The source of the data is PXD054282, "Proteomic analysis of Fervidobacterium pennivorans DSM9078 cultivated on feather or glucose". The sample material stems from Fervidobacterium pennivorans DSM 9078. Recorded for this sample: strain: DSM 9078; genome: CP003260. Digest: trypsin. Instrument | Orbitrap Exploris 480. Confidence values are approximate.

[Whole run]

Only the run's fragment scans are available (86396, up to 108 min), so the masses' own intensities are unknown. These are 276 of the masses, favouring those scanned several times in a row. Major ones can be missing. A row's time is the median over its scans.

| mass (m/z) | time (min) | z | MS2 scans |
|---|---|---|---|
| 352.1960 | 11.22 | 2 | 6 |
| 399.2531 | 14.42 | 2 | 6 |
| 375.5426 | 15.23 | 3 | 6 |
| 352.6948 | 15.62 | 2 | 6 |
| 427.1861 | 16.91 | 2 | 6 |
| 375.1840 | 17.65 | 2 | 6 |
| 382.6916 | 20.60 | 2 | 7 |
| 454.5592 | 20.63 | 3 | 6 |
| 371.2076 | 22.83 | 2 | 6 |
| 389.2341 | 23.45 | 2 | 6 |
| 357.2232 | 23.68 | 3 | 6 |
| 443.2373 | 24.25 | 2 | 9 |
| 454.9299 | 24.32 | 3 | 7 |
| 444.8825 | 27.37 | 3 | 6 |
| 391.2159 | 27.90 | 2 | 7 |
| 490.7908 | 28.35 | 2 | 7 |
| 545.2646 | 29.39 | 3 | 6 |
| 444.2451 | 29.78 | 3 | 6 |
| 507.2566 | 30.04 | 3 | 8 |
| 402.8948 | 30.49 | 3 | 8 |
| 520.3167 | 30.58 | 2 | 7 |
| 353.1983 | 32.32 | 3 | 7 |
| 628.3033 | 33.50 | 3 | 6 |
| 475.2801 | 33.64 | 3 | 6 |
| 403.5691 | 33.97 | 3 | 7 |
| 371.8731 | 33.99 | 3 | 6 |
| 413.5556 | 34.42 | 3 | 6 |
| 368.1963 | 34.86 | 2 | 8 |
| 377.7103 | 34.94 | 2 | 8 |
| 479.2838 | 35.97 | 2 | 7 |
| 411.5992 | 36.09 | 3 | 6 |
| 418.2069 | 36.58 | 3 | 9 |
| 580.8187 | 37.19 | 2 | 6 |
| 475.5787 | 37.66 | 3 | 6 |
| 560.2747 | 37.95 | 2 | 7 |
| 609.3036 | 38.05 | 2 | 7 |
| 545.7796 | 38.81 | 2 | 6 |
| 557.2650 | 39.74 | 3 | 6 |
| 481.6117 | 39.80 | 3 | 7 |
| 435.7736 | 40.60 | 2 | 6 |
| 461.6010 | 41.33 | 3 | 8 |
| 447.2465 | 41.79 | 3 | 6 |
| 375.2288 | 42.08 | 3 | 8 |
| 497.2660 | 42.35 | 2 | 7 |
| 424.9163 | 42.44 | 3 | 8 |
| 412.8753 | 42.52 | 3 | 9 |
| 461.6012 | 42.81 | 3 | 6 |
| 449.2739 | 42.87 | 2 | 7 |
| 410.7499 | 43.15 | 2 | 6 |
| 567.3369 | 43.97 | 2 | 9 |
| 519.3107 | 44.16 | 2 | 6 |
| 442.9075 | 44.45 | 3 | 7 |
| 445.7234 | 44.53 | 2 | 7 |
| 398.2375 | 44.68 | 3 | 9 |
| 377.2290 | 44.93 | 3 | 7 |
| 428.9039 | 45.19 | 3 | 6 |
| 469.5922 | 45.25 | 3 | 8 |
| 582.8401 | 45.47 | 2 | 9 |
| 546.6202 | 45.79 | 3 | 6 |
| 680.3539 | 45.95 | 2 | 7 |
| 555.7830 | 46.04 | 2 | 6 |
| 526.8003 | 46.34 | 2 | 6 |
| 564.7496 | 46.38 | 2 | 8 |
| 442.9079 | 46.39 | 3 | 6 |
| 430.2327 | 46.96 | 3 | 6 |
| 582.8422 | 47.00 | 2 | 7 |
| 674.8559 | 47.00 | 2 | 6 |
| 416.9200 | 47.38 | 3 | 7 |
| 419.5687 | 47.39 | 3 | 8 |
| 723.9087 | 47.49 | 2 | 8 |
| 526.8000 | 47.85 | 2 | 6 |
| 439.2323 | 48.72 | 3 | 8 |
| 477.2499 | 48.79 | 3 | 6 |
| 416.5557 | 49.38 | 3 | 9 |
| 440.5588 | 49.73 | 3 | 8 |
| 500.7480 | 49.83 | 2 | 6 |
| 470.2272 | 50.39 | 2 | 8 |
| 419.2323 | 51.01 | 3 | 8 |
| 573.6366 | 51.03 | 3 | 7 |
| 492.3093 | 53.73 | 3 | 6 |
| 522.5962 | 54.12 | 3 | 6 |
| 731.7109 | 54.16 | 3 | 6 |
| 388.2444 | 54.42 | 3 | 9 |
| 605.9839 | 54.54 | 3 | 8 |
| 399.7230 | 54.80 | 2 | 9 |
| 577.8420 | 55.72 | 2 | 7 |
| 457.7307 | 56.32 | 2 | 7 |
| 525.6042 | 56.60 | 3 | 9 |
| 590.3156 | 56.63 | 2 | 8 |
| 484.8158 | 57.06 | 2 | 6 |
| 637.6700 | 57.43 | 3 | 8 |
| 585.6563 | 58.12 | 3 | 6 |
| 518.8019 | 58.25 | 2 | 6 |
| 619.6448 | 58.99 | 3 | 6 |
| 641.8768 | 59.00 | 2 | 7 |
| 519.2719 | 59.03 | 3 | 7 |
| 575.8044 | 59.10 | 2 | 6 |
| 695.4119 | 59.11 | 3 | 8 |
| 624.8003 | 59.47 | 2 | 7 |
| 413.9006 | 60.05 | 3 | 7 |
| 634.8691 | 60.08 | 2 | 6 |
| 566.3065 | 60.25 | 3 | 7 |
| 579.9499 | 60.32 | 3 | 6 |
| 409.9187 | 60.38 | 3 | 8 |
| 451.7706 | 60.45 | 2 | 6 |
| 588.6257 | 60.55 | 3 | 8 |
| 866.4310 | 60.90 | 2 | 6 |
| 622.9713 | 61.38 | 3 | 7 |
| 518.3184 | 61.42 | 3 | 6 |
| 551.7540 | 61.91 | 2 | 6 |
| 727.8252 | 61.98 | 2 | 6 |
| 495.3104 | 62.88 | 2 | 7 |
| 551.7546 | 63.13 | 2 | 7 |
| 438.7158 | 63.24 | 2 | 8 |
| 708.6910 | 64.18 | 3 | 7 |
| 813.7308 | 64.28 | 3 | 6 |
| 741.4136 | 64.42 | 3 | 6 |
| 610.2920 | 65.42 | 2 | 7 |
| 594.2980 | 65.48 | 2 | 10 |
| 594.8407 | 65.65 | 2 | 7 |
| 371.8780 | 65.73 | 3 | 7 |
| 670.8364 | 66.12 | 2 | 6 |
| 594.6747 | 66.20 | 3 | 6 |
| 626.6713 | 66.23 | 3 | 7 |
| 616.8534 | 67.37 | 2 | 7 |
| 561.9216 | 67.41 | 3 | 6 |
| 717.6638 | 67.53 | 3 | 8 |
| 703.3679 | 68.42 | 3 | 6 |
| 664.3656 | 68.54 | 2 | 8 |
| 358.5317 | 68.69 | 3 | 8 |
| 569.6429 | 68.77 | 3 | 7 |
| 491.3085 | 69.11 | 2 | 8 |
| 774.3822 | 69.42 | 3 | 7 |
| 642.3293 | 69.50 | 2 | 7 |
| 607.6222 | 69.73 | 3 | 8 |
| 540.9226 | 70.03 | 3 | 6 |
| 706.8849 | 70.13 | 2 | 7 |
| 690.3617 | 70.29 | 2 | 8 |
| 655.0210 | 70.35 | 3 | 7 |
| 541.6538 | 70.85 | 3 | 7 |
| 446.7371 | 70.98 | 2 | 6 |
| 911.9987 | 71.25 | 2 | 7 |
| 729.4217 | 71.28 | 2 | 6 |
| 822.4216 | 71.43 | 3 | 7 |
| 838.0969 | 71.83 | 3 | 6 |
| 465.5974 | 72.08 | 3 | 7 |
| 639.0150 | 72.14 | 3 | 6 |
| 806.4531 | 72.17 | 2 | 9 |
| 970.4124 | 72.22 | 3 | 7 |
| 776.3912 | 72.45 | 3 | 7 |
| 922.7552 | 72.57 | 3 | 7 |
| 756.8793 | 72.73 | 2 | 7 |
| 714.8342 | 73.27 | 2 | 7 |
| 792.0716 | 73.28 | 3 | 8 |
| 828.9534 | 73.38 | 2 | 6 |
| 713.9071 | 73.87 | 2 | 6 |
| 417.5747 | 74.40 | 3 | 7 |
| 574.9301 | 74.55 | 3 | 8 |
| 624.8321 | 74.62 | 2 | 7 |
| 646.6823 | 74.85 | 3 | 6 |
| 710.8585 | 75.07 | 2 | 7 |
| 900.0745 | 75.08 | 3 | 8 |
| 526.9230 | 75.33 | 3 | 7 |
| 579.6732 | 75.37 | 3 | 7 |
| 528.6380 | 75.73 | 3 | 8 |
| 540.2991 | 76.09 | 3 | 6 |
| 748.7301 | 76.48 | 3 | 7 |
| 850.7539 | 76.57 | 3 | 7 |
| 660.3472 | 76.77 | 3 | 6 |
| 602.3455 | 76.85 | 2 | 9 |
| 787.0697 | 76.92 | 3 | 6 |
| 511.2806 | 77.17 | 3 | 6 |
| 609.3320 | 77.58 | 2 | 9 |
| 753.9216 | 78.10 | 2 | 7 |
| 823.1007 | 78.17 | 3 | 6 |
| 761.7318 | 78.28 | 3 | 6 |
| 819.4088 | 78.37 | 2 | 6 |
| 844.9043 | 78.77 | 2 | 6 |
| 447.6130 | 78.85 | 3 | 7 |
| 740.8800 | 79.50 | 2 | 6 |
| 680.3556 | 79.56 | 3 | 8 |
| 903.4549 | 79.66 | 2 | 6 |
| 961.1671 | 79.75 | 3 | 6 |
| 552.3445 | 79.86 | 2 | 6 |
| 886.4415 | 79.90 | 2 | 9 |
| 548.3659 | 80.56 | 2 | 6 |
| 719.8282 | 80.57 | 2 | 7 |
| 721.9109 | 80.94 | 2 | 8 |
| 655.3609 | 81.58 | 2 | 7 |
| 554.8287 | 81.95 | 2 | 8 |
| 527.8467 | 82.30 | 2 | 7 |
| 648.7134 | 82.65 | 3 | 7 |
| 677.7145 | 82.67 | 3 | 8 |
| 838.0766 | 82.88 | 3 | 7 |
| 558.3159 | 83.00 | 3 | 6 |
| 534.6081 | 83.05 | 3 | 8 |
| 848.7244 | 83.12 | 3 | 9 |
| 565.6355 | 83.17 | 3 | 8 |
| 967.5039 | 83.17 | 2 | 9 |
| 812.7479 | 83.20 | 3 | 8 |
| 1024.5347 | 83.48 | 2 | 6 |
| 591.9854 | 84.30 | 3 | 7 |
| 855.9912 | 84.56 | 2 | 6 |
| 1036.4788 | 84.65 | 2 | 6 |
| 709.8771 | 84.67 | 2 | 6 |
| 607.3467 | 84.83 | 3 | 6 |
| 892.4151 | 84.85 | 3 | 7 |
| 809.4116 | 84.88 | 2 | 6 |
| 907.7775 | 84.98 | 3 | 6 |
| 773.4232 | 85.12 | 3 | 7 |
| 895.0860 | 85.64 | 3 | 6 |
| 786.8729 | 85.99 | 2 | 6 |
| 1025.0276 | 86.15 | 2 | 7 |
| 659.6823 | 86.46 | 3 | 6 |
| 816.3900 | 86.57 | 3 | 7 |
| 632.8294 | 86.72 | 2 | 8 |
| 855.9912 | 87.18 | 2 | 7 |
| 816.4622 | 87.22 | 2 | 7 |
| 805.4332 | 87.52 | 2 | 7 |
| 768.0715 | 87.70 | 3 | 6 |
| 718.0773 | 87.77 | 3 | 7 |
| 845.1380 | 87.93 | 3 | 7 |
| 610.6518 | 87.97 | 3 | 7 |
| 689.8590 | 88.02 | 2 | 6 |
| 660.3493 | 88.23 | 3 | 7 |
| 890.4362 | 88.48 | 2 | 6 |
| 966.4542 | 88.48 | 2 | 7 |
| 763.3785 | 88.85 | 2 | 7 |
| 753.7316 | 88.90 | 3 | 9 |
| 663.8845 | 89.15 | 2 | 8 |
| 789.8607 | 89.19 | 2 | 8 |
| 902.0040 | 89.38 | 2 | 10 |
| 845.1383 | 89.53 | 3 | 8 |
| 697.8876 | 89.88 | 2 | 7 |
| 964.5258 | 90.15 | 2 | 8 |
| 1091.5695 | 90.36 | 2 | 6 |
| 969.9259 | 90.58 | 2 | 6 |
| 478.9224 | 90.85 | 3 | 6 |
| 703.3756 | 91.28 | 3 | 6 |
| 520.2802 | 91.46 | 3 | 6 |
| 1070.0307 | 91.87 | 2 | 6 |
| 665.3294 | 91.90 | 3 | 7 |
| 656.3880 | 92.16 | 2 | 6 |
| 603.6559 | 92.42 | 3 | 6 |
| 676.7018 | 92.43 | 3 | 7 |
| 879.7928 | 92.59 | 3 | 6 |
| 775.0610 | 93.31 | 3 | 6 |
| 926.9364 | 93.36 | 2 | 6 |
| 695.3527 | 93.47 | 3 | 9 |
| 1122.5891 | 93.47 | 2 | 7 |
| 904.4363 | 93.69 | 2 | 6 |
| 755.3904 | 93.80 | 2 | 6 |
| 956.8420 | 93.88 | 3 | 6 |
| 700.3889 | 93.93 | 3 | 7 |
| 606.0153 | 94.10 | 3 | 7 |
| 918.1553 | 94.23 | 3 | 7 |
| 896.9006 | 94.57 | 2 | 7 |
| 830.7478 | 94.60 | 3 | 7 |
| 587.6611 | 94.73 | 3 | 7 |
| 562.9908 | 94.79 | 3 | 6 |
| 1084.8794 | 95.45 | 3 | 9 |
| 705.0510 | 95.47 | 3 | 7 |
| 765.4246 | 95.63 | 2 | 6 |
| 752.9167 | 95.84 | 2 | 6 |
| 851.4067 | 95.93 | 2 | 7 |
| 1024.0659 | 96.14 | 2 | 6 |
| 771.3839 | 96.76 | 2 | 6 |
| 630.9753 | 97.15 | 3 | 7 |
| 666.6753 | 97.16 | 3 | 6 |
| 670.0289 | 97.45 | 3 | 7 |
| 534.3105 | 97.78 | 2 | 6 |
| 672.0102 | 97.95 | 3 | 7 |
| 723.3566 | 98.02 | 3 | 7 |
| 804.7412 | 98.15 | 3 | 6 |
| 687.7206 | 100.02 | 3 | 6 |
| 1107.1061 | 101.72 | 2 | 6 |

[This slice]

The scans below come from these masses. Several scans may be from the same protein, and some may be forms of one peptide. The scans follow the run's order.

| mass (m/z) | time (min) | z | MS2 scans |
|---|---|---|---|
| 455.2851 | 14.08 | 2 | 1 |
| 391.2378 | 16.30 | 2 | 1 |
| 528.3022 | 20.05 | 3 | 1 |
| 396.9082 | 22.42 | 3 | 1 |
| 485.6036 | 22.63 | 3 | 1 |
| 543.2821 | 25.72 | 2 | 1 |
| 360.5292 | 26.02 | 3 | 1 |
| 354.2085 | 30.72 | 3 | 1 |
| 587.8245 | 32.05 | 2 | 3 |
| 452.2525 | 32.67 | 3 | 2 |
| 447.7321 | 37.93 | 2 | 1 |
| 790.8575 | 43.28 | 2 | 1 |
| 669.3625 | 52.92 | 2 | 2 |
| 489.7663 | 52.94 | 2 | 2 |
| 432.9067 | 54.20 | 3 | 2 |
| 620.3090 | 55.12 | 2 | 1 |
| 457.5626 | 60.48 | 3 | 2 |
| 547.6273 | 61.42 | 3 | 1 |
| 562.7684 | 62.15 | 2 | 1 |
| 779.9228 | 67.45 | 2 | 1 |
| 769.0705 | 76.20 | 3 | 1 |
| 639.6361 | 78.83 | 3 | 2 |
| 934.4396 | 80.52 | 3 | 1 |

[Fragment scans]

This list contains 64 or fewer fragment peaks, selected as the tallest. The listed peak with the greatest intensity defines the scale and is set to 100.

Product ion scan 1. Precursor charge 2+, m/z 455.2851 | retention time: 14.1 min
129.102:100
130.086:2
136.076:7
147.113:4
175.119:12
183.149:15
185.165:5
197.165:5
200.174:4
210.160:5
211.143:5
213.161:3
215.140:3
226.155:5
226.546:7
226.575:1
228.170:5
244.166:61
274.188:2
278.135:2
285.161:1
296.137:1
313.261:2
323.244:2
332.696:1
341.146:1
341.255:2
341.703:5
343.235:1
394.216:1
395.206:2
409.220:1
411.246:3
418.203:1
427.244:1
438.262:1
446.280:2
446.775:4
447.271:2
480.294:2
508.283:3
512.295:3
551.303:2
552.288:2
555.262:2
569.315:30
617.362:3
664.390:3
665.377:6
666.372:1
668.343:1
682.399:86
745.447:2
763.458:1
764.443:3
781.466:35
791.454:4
Candidate: KVLGTHVR
Conf.: firm
Alternatives: none close
Protein: Alanine--tRNA ligase (alaS, H9U9P0)
Peaks accounted for: y6 (682.399) | y7 (781.466) | y5 (569.315) | y1 (175.119) | y6-NH3 (665.377) | y6(2+) (341.703) | int. VL-CO (185.165) | b2-H2O (210.160) | b2 (228.170) | b2-NH3 (211.143) | precursor-NH3(2+) (446.775) | a2 (200.174) | int. VL (213.161) | y4 (512.295) | y3 (411.246) | y6-H2O (664.390) | y7-NH3 (764.443) | b3-H2O (323.244) | y2 (274.188) | b3 (341.255) | a3 (313.261) | y5-NH3 (552.288) | int. GTHV (395.206) | y5-H2O (551.303) | precursor-H2O(2+) (446.280) | y6-H2O(2+) (332.696) | y5(2+) (285.161) | int. LGTH (409.220) | y3-NH3 (394.216) | y7-H2O (763.458) | int. GTH (296.137)

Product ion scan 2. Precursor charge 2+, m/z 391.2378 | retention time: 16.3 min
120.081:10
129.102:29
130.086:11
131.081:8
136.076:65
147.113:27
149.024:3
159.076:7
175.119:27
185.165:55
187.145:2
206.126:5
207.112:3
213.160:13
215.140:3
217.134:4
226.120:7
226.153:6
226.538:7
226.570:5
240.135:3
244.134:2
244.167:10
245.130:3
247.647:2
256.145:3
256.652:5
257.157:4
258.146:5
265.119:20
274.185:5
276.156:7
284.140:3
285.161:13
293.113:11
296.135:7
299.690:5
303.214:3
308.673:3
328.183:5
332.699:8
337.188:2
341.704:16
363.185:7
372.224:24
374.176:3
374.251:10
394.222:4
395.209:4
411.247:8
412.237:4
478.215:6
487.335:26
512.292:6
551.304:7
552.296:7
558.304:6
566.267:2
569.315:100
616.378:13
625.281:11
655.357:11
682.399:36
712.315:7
Relative to scan 1, the neutral mass is about 128.09 Da lighter. Shared peaks include that scan's y1, y2, y3, y4, y5, y5(2+), y6 and y6(2+). Shifted by that mass: scan 1's b3 to 213.160 (b2 here).
Candidate: VLGTHVR
Conf.: firm
Alternatives: none close
Protein: Alanine--tRNA ligase (alaS, H9U9P0)
Peaks accounted for: y5 (569.315) | a2 (185.165) | y6 (682.399) | y1 (175.119) | y6(2+) (341.704) | b2 (213.160) | y5(2+) (285.161) | y3 (411.247) | y6-H2O(2+) (332.699) | y5-H2O(2+) (276.156) | y5-H2O (551.304) | int. GTH (296.135) | y4 (512.292) | y4(2+) (256.652) | y2 (274.185) | y3-NH3 (394.222) | y4-H2O(2+) (247.647)
Likely co-fragmented peptide: ASFDSEK/2 at m/z 392.18, with y1 (147.113) | b2 (159.076) | y3 (363.185) | y4 (478.215) | y5 (625.281) | y6 (712.315)

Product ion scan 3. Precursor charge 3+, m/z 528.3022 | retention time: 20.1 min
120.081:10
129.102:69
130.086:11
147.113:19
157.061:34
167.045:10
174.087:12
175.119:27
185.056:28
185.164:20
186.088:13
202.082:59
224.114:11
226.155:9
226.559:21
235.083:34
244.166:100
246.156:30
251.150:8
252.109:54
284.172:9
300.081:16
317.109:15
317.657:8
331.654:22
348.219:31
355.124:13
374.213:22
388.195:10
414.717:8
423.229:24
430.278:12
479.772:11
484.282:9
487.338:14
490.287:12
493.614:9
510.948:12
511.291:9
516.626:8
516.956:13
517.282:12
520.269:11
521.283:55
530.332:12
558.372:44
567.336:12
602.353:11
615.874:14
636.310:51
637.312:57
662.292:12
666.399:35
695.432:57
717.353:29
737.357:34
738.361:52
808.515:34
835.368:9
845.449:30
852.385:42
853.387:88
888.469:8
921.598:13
Candidate: NHTATHLLHAALRK
Conf.: firm
Alternatives: none close
Protein: Alanine--tRNA ligase (alaS, H9U9P0)
Peaks accounted for: y1-H2O (129.102) | y6 (695.432) | b2 (252.109) | y5 (558.372) | y12(2+) (666.399) | b2-NH3 (235.083) | y7 (808.515) | y6(2+) (348.219) | b6(2+) (331.654) | y1 (147.113) | y11(2+) (615.874) | y4 (487.338) | y8 (921.598) | y13(3+) (490.287) | a2 (224.114) | y1-NH3 (130.086) | b7(2+) (388.195) | b8 (888.469)

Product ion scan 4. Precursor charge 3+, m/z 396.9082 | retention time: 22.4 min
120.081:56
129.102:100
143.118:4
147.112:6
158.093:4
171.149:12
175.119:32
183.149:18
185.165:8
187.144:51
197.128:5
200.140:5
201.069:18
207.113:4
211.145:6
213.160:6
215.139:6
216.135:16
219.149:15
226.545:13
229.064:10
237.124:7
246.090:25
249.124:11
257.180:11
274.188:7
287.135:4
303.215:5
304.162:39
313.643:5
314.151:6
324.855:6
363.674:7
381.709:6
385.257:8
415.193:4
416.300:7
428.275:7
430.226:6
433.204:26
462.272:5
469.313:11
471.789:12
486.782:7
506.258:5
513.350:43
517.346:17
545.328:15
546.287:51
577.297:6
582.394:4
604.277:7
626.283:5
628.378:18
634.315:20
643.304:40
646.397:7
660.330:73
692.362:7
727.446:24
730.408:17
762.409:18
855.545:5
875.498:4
Candidate: VFSKVDPIRK
Conf.: firm
Alternatives: none close
Protein: Alanine--tRNA ligase (alaS, H9U9P0)
Peaks accounted for: y1-H2O (129.102) | imm(F) (120.081) | y4 (513.350) | y6 (727.446) | y5 (628.378) | y9(2+) (545.328) | a2 (219.149) | y8(2+) (471.789) | y4(2+) (257.180) | y3 (416.300) | y7(2+) (428.275) | y1 (147.112) | y2 (303.215) | b4 (462.272) | y3-NH3(2+) (200.140) | y7 (855.545)

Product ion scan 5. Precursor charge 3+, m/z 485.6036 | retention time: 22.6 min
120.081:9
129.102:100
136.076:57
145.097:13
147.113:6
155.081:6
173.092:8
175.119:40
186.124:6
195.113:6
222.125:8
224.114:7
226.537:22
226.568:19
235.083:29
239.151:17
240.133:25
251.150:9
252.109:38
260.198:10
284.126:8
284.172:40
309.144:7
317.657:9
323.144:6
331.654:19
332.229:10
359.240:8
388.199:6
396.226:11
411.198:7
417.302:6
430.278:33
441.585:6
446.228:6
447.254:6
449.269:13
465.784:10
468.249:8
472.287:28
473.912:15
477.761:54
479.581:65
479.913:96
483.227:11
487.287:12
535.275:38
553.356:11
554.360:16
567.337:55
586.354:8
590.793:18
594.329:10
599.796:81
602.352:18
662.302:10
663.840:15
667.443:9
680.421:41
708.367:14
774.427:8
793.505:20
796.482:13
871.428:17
Compared with scan 3, this peptide measures about 128.10 Da lighter. Shared peaks include that scan's b2, b6(2+) and b7(2+). Moved by the same mass, divided by the ion's charge: that scan's y4 to 359.240 (y3 here), y5 to 430.278 (y4 here), y6 to 567.337 (y5 here), y6(2+) to 284.172 (y5(2+) here), y7 to 680.421 (y6 here).
Candidate: NHTATHLLHAALR
Conf.: firm
Alternatives: none close
Protein: Alanine--tRNA ligase (alaS, H9U9P0)
Peaks accounted for: y5 (567.337) | y6 (680.421) | y1 (175.119) | y5(2+) (284.172) | b2 (252.109) | y4 (430.278) | b2-NH3 (235.083) | y7 (793.505) | b6(2+) (331.654) | y11(2+) (602.352) | y8(2+) (465.784) | b6 (662.302) | y3 (359.240) | a2 (224.114) | int. HTAT (411.198) | b6-NH3(2+) (323.144) | b7(2+) (388.199)

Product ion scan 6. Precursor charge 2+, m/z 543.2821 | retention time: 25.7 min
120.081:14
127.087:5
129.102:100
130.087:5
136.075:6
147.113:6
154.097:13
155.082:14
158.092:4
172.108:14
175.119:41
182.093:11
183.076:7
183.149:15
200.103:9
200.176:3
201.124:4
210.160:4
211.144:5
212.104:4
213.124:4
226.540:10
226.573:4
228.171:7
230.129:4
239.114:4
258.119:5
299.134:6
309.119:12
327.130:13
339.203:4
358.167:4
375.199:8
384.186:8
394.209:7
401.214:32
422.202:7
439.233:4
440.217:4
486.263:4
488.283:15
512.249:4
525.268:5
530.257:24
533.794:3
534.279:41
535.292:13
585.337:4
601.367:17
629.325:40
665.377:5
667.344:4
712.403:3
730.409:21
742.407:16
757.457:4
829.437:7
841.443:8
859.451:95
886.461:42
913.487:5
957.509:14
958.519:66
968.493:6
Candidate: QAGSLVEPER
Conf.: firm
Alternatives: none close
Protein: Alanine--tRNA ligase (alaS, H9U9P0)
Peaks accounted for: y8 (886.461) | y1 (175.119) | precursor-H2O(2+) (534.279) | y5 (629.325) | y3 (401.214) | y4 (530.257) | y6 (742.407) | a2 (172.108) | b4-NH3 (327.130) | b2-H2O (182.093) | b2 (200.103) | y3-NH3 (384.186) | b2-NH3 (183.076) | y7 (829.437) | b3-H2O (239.114) | b5-NH3 (440.217) | b5-H2O (439.233) | b7-H2O (667.344) | y1-NH3 (158.092) | y4-H2O (512.249)
Likely co-fragmented peptide: KVEEIIAER/2 at m/z 543.81, with b2 (228.171) | y3 (375.199) | y4 (488.283) | y5 (601.367) | y6 (730.409) | y7 (859.451) | y8 (958.519)

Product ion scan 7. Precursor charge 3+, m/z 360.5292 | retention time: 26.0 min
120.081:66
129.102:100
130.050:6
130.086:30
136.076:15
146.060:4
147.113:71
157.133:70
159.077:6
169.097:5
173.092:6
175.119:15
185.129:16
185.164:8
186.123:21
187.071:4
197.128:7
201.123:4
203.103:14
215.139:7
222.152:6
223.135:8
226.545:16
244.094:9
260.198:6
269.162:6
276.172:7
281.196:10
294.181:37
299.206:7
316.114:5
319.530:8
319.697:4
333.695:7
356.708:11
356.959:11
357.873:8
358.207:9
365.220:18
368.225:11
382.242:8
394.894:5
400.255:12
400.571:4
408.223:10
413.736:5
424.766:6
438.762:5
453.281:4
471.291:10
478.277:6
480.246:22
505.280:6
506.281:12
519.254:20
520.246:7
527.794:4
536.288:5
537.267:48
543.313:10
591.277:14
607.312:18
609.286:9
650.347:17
Candidate: GKITAEDAFK
Conf.: firm
Alternatives: none close
Protein: Alanine--tRNA ligase (alaS, H9U9P0)
Peaks accounted for: y1-H2O (129.102) | y1 (147.113) | imm(F) (120.081) | y2 (294.181) | y1-NH3 (130.086) | y4 (480.246) | b2 (186.123) | y3 (365.220) | y5-H2O (591.277) | b4 (400.255) | b3-H2O (281.196) | b5 (471.291) | y5 (609.286) | b4-H2O (382.242) | b3 (299.206) | y2-H2O (276.172) | int. AED (316.114) | b2-NH3 (169.097) | b5-H2O (453.281)

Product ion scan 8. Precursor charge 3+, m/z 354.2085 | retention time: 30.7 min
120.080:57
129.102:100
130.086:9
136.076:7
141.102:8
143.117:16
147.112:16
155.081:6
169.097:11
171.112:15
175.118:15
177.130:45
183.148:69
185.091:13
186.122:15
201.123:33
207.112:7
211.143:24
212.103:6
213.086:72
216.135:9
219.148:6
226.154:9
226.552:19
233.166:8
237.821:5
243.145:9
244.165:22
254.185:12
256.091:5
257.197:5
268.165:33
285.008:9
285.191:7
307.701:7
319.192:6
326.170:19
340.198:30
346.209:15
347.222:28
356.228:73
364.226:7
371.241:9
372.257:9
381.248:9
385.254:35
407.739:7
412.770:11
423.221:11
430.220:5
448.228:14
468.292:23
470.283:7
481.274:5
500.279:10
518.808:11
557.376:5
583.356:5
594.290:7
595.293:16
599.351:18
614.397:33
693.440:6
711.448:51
Compared with scan 4, this peptide measures about 128.10 Da lighter. Moved by the same mass, divided by the ion's charge: scan 4's y2 to 175.118 (y1 here), y4 to 385.254 (y3 here), y5 to 500.279 (y4 here), y6 to 599.351 (y5 here), y7(2+) to 364.226 (y6(2+) here).
Candidate: VFSKVDPIR
Conf.: good
Alternatives: none close
Protein: Alanine--tRNA ligase (alaS, H9U9P0)
Peaks accounted for: imm(F) (120.080) | y3 (385.254) | y5 (599.351) | y1 (175.118) | y4 (500.279) | y7(2+) (407.739) | y6(2+) (364.226) | a2 (219.148) | y8(2+) (481.274)

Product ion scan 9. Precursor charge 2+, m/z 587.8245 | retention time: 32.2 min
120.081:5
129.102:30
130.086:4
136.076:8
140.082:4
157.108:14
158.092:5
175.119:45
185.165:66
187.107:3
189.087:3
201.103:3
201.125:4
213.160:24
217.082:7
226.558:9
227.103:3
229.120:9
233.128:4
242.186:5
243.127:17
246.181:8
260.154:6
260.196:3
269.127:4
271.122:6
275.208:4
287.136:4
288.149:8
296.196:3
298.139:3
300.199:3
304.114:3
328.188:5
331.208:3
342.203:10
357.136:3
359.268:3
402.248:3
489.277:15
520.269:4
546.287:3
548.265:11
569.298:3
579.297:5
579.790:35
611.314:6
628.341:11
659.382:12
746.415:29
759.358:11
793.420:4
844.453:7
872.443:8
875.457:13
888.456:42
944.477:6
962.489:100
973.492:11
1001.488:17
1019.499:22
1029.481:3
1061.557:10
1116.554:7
Candidate: IVSESAVSAGVR
Conf.: firm
Alternatives: none close
Protein: Alanine--tRNA ligase (alaS, H9U9P0)
Peaks accounted for: y10 (962.489) | a2 (185.165) | y1 (175.119) | y8 (746.415) | b2 (213.160) | y5 (489.277) | y1-H2O (157.108) | y9 (875.457) | y7 (659.382) | y11 (1061.557) | int. SE (217.082) | y10-H2O (944.477) | y1-NH3 (158.092) | int. SE-CO (189.087) | y4 (402.248) | int. VS (187.107) | b6-H2O (569.298) | int. SES (304.114) | y3 (331.208)

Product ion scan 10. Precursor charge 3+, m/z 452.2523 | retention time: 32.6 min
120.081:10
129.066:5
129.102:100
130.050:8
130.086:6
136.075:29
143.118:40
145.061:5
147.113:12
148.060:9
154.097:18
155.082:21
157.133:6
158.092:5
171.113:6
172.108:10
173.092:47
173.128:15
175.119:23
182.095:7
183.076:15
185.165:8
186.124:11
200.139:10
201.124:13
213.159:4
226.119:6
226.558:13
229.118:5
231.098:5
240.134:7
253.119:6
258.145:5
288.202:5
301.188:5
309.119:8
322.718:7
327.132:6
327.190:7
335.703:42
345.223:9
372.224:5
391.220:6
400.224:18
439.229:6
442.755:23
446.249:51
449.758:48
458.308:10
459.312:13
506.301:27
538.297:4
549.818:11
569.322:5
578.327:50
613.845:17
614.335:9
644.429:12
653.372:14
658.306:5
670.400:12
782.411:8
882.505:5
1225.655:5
Candidate: QAGSLVEPERLR
Conf.: firm
Alternatives: none close
Protein: Alanine--tRNA ligase (alaS, H9U9P0)
Peaks accounted for: precursor-H2O(3+) (446.249) | y10(2+) (578.327) | y7(2+) (449.758) | y5(2+) (335.703) | y8(2+) (506.301) | y1 (175.119) | y6(2+) (400.224) | y11(2+) (613.845) | b2-NH3 (183.076) | int. SL-CO (173.128) | y5-NH3 (653.372) | int. SL (201.124) | y5 (670.400) | y9(2+) (549.818) | a2 (172.108) | int. LV-CO (185.165) | b8 (782.411) | int. GSL-H2O (240.134) | y5-NH3(2+) (327.190) | b2-H2O (182.095) | b5-H2O (439.229) | b4-NH3 (327.132) | y6-H2O(2+) (391.220) | int. GSL (258.145) | int. GS (145.061) | int. AG (129.066) | y1-NH3 (158.092) | y10-H2O(2+) (569.322) | int. VE (229.118) | y2 (288.202) | b6-H2O (538.297) | int. LV (213.159)

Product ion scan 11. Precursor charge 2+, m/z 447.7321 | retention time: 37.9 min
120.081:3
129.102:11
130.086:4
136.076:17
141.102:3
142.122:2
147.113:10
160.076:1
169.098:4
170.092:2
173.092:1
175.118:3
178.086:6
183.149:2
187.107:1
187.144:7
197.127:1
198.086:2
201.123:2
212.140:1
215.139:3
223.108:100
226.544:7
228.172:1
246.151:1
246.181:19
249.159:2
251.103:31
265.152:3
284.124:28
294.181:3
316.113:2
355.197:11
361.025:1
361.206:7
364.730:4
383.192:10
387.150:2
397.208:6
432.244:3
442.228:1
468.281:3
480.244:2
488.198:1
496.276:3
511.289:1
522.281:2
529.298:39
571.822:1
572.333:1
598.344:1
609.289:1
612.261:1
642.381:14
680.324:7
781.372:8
Compared with scan 7, the neutral mass is about 185.12 Da lighter. Shared peaks include that scan's y1, y2, y4 and y5. Shifted by that mass: scan 7's b4 to 215.139 (b2 here).
Candidate: ITAEDAFK
Conf.: good
Alternatives: none close
Protein: Alanine--tRNA ligase (alaS, H9U9P0)
Peaks accounted for: y1-H2O (129.102) | y1 (147.113) | y7 (781.372) | y6 (680.324) | a2 (187.144) | b4-H2O (397.208) | y1-NH3 (130.086) | imm(F) (120.081) | b2 (215.139) | y2 (294.181) | y4 (480.244) | b2-H2O (197.127) | y5 (609.289)
Likely co-fragmented peptide: SYLPADVK/2 at m/z 446.74, with y2 (246.181) | b2 (251.103) | y3 (361.206) | y4 (432.244) | y5 (529.298) | y6 (642.381)

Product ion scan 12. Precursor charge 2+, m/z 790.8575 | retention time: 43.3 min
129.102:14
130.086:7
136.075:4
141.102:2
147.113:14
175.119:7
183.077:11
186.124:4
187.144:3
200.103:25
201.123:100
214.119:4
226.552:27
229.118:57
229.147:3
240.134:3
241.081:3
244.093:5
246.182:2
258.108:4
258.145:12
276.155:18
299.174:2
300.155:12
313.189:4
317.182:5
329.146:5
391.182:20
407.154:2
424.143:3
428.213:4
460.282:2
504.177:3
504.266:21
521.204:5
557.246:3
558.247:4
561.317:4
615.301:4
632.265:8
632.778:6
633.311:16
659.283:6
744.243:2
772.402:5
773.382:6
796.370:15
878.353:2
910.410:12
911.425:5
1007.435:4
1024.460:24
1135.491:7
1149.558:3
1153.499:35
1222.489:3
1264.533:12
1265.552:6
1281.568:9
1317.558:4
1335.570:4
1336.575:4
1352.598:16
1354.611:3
Candidate: DIAQENNYELDEK
Conf.: firm
Alternatives: none close
Protein: Alanine--tRNA ligase (alaS, H9U9P0)
Peaks accounted for: a2 (201.123) | b2 (229.118) | y9 (1153.499) | int. AQ (200.103) | y8 (1024.460) | y4 (504.266) | y3 (391.182) | y2 (276.155) | y5 (633.311) | y11 (1352.598) | y6 (796.370) | y1 (147.113) | y1-H2O (129.102) | b3 (300.155) | y10-NH3 (1264.533) | y2-H2O (258.145) | y7 (910.410) | y10 (1281.568) | y1-NH3 (130.086) | y9-H2O (1135.491) | int. AQE (329.146) | int. EN (244.093) | y8-NH3 (1007.435) | b4 (428.213) | y5-H2O (615.301) | y11-NH3+i (1336.575) | int. QE (258.108) | int. IAQ (313.189) | y11-NH3 (1335.570) | imm(Y) (136.075) | int. NYE (407.154)

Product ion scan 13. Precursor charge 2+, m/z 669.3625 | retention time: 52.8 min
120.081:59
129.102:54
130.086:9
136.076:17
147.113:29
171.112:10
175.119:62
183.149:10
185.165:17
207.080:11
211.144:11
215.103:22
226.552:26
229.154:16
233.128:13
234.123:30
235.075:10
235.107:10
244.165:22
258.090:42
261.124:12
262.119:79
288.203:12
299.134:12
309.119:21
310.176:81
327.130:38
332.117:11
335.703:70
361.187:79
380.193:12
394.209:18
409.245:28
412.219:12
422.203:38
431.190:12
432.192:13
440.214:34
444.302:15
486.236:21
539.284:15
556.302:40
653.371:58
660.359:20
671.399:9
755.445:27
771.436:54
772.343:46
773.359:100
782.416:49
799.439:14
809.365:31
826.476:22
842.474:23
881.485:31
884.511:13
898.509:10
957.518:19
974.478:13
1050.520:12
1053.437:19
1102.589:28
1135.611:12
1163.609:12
Candidate: (pyro)-QAGSLVEPERLR
Conf.: firm
Alternatives: none close
Protein: Alanine--tRNA ligase (alaS, H9U9P0)
Peaks accounted for: y1 (175.119) | y5-NH3 (653.371) | y6-NH3 (782.416) | b5-H2O (422.203) | b4 (327.130) | b5 (440.214) | y7-NH3 (881.485) | b4-H2O (309.119) | precursor-H2O(2+) (660.359) | b6 (539.284) | y3 (444.302) | y6 (799.439) | a11 (1135.611) | a5 (412.219) | y2 (288.203) | b11 (1163.609) | b10 (1050.520) | a4 (299.134) | y7 (898.509)

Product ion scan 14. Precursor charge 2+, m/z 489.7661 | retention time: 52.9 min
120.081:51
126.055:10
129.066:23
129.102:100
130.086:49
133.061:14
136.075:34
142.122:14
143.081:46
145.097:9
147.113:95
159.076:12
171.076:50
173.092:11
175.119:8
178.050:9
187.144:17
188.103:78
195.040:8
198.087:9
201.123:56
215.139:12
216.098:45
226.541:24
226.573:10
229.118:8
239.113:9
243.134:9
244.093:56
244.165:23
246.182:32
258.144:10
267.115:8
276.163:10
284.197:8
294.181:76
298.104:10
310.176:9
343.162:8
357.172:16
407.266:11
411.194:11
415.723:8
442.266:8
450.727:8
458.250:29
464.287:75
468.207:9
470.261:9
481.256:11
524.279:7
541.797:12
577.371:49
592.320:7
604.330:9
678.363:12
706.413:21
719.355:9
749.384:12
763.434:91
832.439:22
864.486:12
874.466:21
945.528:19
Candidate: NTGEIGLFK
Conf.: firm
Alternatives: none close
Protein: Alanine--tRNA ligase (alaS, H9U9P0)
Peaks accounted for: y1-H2O (129.102) | y1 (147.113) | y7 (763.434) | a2 (188.103) | y2 (294.181) | y4 (464.287) | imm(F) (120.081) | y1-NH3 (130.086) | y5 (577.371) | b2 (216.098) | y6 (706.413) | y8 (864.486) | int. TG (159.076) | int. EI-CO (215.139) | y3 (407.266) | precursor-NH3(2+) (481.256) | int. EI (243.134) | b2-H2O (198.087) | int. IGL (284.197)

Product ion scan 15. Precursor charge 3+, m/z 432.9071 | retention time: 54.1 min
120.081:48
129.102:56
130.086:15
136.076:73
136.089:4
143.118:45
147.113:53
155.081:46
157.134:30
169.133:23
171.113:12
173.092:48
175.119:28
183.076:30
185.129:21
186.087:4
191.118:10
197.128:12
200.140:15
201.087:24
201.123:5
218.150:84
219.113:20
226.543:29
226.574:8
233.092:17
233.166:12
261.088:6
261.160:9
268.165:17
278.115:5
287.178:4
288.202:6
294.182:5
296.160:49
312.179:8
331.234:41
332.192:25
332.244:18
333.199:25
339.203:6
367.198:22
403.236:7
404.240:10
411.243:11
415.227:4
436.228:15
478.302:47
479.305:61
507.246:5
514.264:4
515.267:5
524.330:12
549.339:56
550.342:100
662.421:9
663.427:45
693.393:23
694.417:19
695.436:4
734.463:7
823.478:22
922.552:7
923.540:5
Candidate: YNPVEGIIVHR
Conf.: good
Alternatives: none close
Protein: Alanine--tRNA ligase (alaS, H9U9P0)
Peaks accounted for: imm(Y) (136.076) | y1 (175.119) | y7 (823.478) | y4 (524.330) | y3 (411.243) | y2 (312.179) | y7-H2O(2+) (403.236) | y8 (922.552) | y6-NH3(2+) (339.203) | b2-NH3 (261.088) | b2 (278.115)

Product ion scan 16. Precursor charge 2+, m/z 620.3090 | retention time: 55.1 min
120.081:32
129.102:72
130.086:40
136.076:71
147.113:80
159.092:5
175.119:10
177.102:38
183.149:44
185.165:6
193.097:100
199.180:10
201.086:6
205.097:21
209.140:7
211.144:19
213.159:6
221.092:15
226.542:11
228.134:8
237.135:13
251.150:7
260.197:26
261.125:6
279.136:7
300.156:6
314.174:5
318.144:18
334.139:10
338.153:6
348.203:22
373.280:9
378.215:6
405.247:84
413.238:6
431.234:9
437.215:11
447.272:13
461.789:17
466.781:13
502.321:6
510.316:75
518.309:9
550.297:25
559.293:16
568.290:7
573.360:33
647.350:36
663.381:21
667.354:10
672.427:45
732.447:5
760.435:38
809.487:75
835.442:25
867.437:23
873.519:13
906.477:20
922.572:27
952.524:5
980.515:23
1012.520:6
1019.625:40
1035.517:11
Candidate: GFEAYLQQQR
Conf.: firm
Alternatives: none close
Protein: Alanine--tRNA ligase (alaS, H9U9P0)
Peaks accounted for: imm(Y) (136.076) | a2 (177.102) | imm(F) (120.081) | y6 (835.442) | b2 (205.097) | y7 (906.477) | y4 (559.293) | y8 (1035.517) | b3 (334.139) | y1 (175.119) | y3 (431.234)

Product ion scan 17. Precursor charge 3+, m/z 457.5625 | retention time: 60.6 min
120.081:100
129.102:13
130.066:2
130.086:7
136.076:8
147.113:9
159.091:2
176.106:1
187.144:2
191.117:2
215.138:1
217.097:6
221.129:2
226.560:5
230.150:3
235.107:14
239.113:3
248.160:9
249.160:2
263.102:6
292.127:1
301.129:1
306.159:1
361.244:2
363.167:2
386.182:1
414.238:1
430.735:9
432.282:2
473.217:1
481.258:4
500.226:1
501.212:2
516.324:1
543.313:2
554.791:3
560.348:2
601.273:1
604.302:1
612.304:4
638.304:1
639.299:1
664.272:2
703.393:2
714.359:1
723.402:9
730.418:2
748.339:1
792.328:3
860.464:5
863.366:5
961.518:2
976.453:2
Candidate: FDFTHYQALTK
Conf.: firm
Alternatives: none close
Protein: Alanine--tRNA ligase (alaS, H9U9P0)
Peaks accounted for: imm(F) (120.081) | a2 (235.107) | y1-H2O (129.102) | y7(2+) (430.735) | y2 (248.160) | y1 (147.113) | y6 (723.402) | imm(Y) (136.076) | y1-NH3 (130.086) | b2 (263.102) | y7 (860.464) | y10(2+) (612.304) | y8(2+) (481.258) | int. TH (239.113) | y9(2+) (554.791) | y2-H2O (230.150) | int. YQA (363.167) | y4 (432.282) | y8 (961.518) | int. DFTH (501.212) | int. LT-CO (187.144) | y3 (361.244) | y5-NH3 (543.313) | int. FTH (386.182) | int. HY (301.129) | int. HYQA (500.226) | int. YQ (292.127) | int. LT (215.138)

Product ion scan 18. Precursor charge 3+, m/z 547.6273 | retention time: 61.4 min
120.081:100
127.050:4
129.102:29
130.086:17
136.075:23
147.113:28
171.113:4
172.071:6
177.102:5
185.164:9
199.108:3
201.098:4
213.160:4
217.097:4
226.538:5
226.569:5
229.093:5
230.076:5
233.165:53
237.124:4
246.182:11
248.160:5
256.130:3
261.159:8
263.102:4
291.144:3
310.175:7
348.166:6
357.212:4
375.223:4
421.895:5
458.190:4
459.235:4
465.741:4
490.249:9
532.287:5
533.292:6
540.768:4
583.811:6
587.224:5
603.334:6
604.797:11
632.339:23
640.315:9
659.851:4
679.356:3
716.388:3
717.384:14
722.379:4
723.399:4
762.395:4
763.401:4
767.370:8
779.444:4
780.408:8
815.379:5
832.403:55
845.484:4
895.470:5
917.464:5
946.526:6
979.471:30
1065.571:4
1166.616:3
Candidate: LRFDFTHYQALTK with an M+1 precursor
Conf.: firm
Alternatives: none close
Protein: Alanine--tRNA ligase (alaS, H9U9P0)
Peaks accounted for: imm(F) (120.081) | y1-H2O (129.102) | y1 (147.113) | imm(Y) (136.075) | y1-NH3 (130.086) | b9(2+) (604.797) | b10(2+) (640.315) | b6 (780.408) | b4+i (533.292) | y2 (248.160) | b4 (532.287) | b7 (917.464) | y6 (723.399) | b6-H2O+i (763.401) | b6-H2O (762.395) | b7(2+) (459.235) | b8(2+) (540.768) | b5 (679.356)

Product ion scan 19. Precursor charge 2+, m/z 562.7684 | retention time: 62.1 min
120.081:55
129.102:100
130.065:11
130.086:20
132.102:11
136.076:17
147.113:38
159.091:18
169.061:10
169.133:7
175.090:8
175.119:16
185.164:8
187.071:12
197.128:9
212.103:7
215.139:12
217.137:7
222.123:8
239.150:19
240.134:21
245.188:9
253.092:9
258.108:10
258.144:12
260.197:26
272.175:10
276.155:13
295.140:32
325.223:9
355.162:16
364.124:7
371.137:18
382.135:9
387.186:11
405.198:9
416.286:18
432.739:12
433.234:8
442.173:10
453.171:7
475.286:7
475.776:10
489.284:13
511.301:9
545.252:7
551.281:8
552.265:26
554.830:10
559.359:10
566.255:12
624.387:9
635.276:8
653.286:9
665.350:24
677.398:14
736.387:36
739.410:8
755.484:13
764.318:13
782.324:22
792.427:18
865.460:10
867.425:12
Candidate: EGAMALFEEK
Conf.: firm
Alternatives: none close
Protein: Alanine--tRNA ligase (alaS, H9U9P0)
Peaks accounted for: y1-H2O (129.102) | imm(F) (120.081) | y1 (147.113) | y6 (736.387) | y4 (552.265) | y5 (665.350) | y1-NH3 (130.086) | b4-H2O (371.137) | y2 (276.155) | y7 (867.425) | b2 (187.071) | y2-H2O (258.144) | y3-H2O (387.186) | b2-H2O (169.061) | b3 (258.108) | b5-H2O (442.173) | y3 (405.198)
Likely co-fragmented peptide: IEDHASELDNFGVLK/3 at m/z 562.95, with y2 (260.197) | y4 (416.286) | b5 (566.255) | b6 (653.286) | y6 (677.398) | y7 (792.427)

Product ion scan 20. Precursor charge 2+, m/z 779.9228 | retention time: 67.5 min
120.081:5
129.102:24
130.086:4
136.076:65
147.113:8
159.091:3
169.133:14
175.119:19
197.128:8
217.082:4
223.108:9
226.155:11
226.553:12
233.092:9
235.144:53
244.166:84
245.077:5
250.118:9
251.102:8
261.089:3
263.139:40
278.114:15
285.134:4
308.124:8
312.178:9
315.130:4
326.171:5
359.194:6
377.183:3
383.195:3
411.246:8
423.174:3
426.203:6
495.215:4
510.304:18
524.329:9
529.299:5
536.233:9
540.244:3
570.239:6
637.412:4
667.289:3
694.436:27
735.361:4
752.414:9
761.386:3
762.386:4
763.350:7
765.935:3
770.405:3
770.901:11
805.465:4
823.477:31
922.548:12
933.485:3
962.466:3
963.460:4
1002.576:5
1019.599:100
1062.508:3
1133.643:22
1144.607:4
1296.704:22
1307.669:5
Compared with scan 15, this peptide measures about 262.13 Da heavier. Shared peaks include scan 15's y1, y2, y3, y4, y7 and y8. Shifted by that mass: that scan's b2 to 540.244 (b4 here).
Candidate: YVYNPVEGIIVHR
Conf.: firm
Alternatives: none close
Protein: Alanine--tRNA ligase (alaS, H9U9P0)
Peaks accounted for: y9 (1019.599) | imm(Y) (136.076) | a2 (235.144) | b2 (263.139) | y7 (823.477) | y6 (694.436) | y10 (1133.643) | y11 (1296.704) | y1 (175.119) | y9(2+) (510.304) | int. YN (278.114) | int. PV-CO (169.133) | y8 (922.548) | y4 (524.329) | y2 (312.178) | int. YN-CO (250.118) | int. PV (197.128) | y3 (411.246) | b3 (426.203) | y9-NH3 (1002.576) | int. PVE (326.171) | y5 (637.412) | y7-H2O (805.465) | b4 (540.244) | int. VYN (377.183) | int. PVEG (383.195)

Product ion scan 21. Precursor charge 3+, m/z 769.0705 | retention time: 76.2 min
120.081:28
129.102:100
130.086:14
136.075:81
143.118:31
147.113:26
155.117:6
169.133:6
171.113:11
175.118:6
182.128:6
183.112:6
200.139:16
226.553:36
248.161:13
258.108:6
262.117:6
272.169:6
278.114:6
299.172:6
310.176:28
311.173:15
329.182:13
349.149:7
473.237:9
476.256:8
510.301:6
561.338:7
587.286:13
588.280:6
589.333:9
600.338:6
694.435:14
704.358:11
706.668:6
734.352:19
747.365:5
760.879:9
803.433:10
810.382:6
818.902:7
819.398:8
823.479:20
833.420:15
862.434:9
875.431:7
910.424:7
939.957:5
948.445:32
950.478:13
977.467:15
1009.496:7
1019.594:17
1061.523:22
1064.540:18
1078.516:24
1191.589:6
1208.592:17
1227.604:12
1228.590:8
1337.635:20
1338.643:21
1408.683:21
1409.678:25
Compared with scan 20, this peptide measures about 746.36 Da heavier. The peaks in common include scan 20's y1, y6, y7, y9 and y9(2+). Shifted by that mass: that scan's b2 to 1009.496 (b9 here).
Candidate: GGKFEVEYVYNPVEGIIVHR
Conf.: good
Alternatives: none close
Protein: Alanine--tRNA ligase (alaS, H9U9P0)
Peaks accounted for: imm(Y) (136.075) | imm(F) (120.081) | y7 (823.479) | y9 (1019.594) | y6 (694.435) | b8 (910.424) | b9 (1009.496) | y9(2+) (510.301) | y1 (175.118) | b7 (747.365)

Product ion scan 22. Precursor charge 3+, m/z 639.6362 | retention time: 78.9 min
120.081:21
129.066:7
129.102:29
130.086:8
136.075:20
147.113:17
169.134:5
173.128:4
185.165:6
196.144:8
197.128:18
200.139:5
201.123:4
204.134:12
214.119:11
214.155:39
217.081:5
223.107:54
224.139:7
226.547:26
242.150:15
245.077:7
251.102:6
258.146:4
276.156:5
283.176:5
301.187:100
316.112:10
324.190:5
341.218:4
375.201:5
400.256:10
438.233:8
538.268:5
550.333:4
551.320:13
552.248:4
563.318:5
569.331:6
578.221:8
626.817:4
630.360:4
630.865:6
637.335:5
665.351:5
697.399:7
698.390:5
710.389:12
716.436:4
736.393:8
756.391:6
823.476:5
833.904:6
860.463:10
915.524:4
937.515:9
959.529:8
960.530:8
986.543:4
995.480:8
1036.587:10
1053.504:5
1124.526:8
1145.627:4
Against scan 19, the neutral mass is about 792.36 Da heavier. Shared peaks include that scan's y1, y2, y5 and y6.
Candidate: SYDEAVKEGAMALFEEK
Conf.: firm
Alternatives: none close
Protein: Alanine--tRNA ligase (alaS, H9U9P0)
Peaks accounted for: a2 (223.107) | y1-H2O (129.102) | imm(F) (120.081) | imm(Y) (136.075) | y1 (147.113) | int. DEA (316.112) | y6 (736.393) | y10 (1124.526) | y9 (995.480) | y1-NH3 (130.086) | b2 (251.102) | y15(2+) (833.904) | y5 (665.351) | y2 (276.156) | y11(2+) (626.817) | y2-H2O (258.146)
Likely co-fragmented peptide: QIVNIFYVPGK/2 at m/z 639.37, with y2 (204.134) | b2 (242.150) | y3 (301.187) | b3 (341.218) | y4 (400.256) | y5 (563.318) | y6 (710.389) | y7 (823.476) | y8 (937.515) | y9 (1036.587)

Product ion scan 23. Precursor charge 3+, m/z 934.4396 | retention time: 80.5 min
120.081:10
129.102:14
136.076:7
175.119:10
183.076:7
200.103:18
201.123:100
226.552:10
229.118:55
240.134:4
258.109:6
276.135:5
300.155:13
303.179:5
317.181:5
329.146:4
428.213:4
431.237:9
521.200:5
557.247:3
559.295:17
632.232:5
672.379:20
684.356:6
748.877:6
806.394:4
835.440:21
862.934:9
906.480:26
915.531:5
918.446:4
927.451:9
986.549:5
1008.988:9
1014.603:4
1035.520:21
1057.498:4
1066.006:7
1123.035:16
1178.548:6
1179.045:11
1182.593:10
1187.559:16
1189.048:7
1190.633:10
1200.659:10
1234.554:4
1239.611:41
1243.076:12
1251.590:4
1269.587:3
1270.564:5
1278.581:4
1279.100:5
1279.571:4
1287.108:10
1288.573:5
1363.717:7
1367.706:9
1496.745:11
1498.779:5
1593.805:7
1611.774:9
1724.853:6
Compared with scan 12, this peptide measures about 1220.60 Da heavier. Shared peaks include scan 12's b2, b3 and b4. Shifted by that mass: that scan's y1 to 1367.706 (y11 here), y2 to 1496.745 (y12 here), y3 to 1611.774 (y13 here), y4 to 1724.853 (y14 here).
Candidate: DIAQENNYELDEKGFEAYLQQQR
Conf.: firm
Alternatives: none close
Protein: Alanine--tRNA ligase (alaS, H9U9P0)
Peaks accounted for: a2 (201.123) | b2 (229.118) | y10 (1239.611) | y7 (906.480) | y6 (835.440) | y8 (1035.520) | y5 (672.379) | int. AQ (200.103) | y4 (559.295) | y19(2+) (1187.559) | y18(2+) (1123.035) | b3 (300.155) | y20-NH3(2+) (1243.076) | y12 (1496.745) | y19-NH3(2+) (1179.045) | imm(F) (120.081) | y9 (1182.593) | y21(2+) (1287.108) | y1 (175.119) | y11 (1367.706) | y14(2+) (862.934) | y3 (431.237) | y16(2+) (1008.988) | y15(2+) (927.451) | y13 (1611.774) | y17(2+) (1066.006) | imm(Y) (136.076) | y14 (1724.853) | int. QE (258.109) | y12(2+) (748.877) | y19-H2O(2+) (1178.548) | y11(2+) (684.356) | y2 (303.179) | int. ENNY (521.200) | y13(2+) (806.394) | int. AQE (329.146) | y20(2+) (1251.590) | y21-NH3(2+) (1278.581) | b4 (428.213) | y15-H2O(2+) (918.446) | y17-NH3(2+) (1057.498)
Likely co-fragmented peptide: FQTEYGEVEITVNAIR/2 at m/z 934.97, with b2 (276.135) | y8 (915.531) | y11 (1200.659) | y12 (1363.717) | y14 (1593.805)

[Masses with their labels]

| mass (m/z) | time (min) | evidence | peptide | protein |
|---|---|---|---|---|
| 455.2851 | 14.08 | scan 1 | KVLGTHVR | alaS |
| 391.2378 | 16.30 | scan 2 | VLGTHVR | alaS |
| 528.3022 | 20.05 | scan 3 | NHTATHLLHAALRK | alaS |
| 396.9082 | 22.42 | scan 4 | VFSKVDPIRK | alaS |
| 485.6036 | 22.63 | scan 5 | NHTATHLLHAALR | alaS |
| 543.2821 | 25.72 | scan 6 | QAGSLVEPER | alaS |
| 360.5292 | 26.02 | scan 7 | GKITAEDAFK | alaS |
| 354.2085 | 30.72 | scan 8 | VFSKVDPIR | alaS |
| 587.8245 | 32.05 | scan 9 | IVSESAVSAGVR | alaS |
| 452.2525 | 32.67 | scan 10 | QAGSLVEPERLR | alaS |
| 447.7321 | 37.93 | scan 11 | ITAEDAFK | alaS |
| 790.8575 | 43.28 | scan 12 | DIAQENNYELDEK | alaS |
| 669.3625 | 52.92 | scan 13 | (pyro)-QAGSLVEPERLR | alaS |
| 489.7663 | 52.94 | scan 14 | NTGEIGLFK | alaS |
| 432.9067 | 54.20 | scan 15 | YNPVEGIIVHR | alaS |
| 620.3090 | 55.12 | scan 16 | GFEAYLQQQR | alaS |
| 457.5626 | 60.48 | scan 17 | FDFTHYQALTK | alaS |
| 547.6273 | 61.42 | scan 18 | LRFDFTHYQALTK with an M+1 precursor | alaS |
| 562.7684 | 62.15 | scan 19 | EGAMALFEEK | alaS |
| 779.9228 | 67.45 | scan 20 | YVYNPVEGIIVHR | alaS |
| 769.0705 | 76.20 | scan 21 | GGKFEVEYVYNPVEGIIVHR | alaS |
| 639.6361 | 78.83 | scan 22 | SYDEAVKEGAMALFEEK | alaS |
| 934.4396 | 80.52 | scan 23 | DIAQENNYELDEKGFEAYLQQQR | alaS |

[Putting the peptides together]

- Scans 1, 2, 3, 4, 5, 6, 7, 8, 9, 10, 11, 12, 13, 14, 15, 16, 17, 18, 19, 20, 21, 22 and 23: 22 peptides of Alanine--tRNA ligase (alaS, H9U9P0). These scans cover residues 379-388, 402-424, 511-530, 543-552, 557-600, 626-642 and 667-687 of its 867 residues.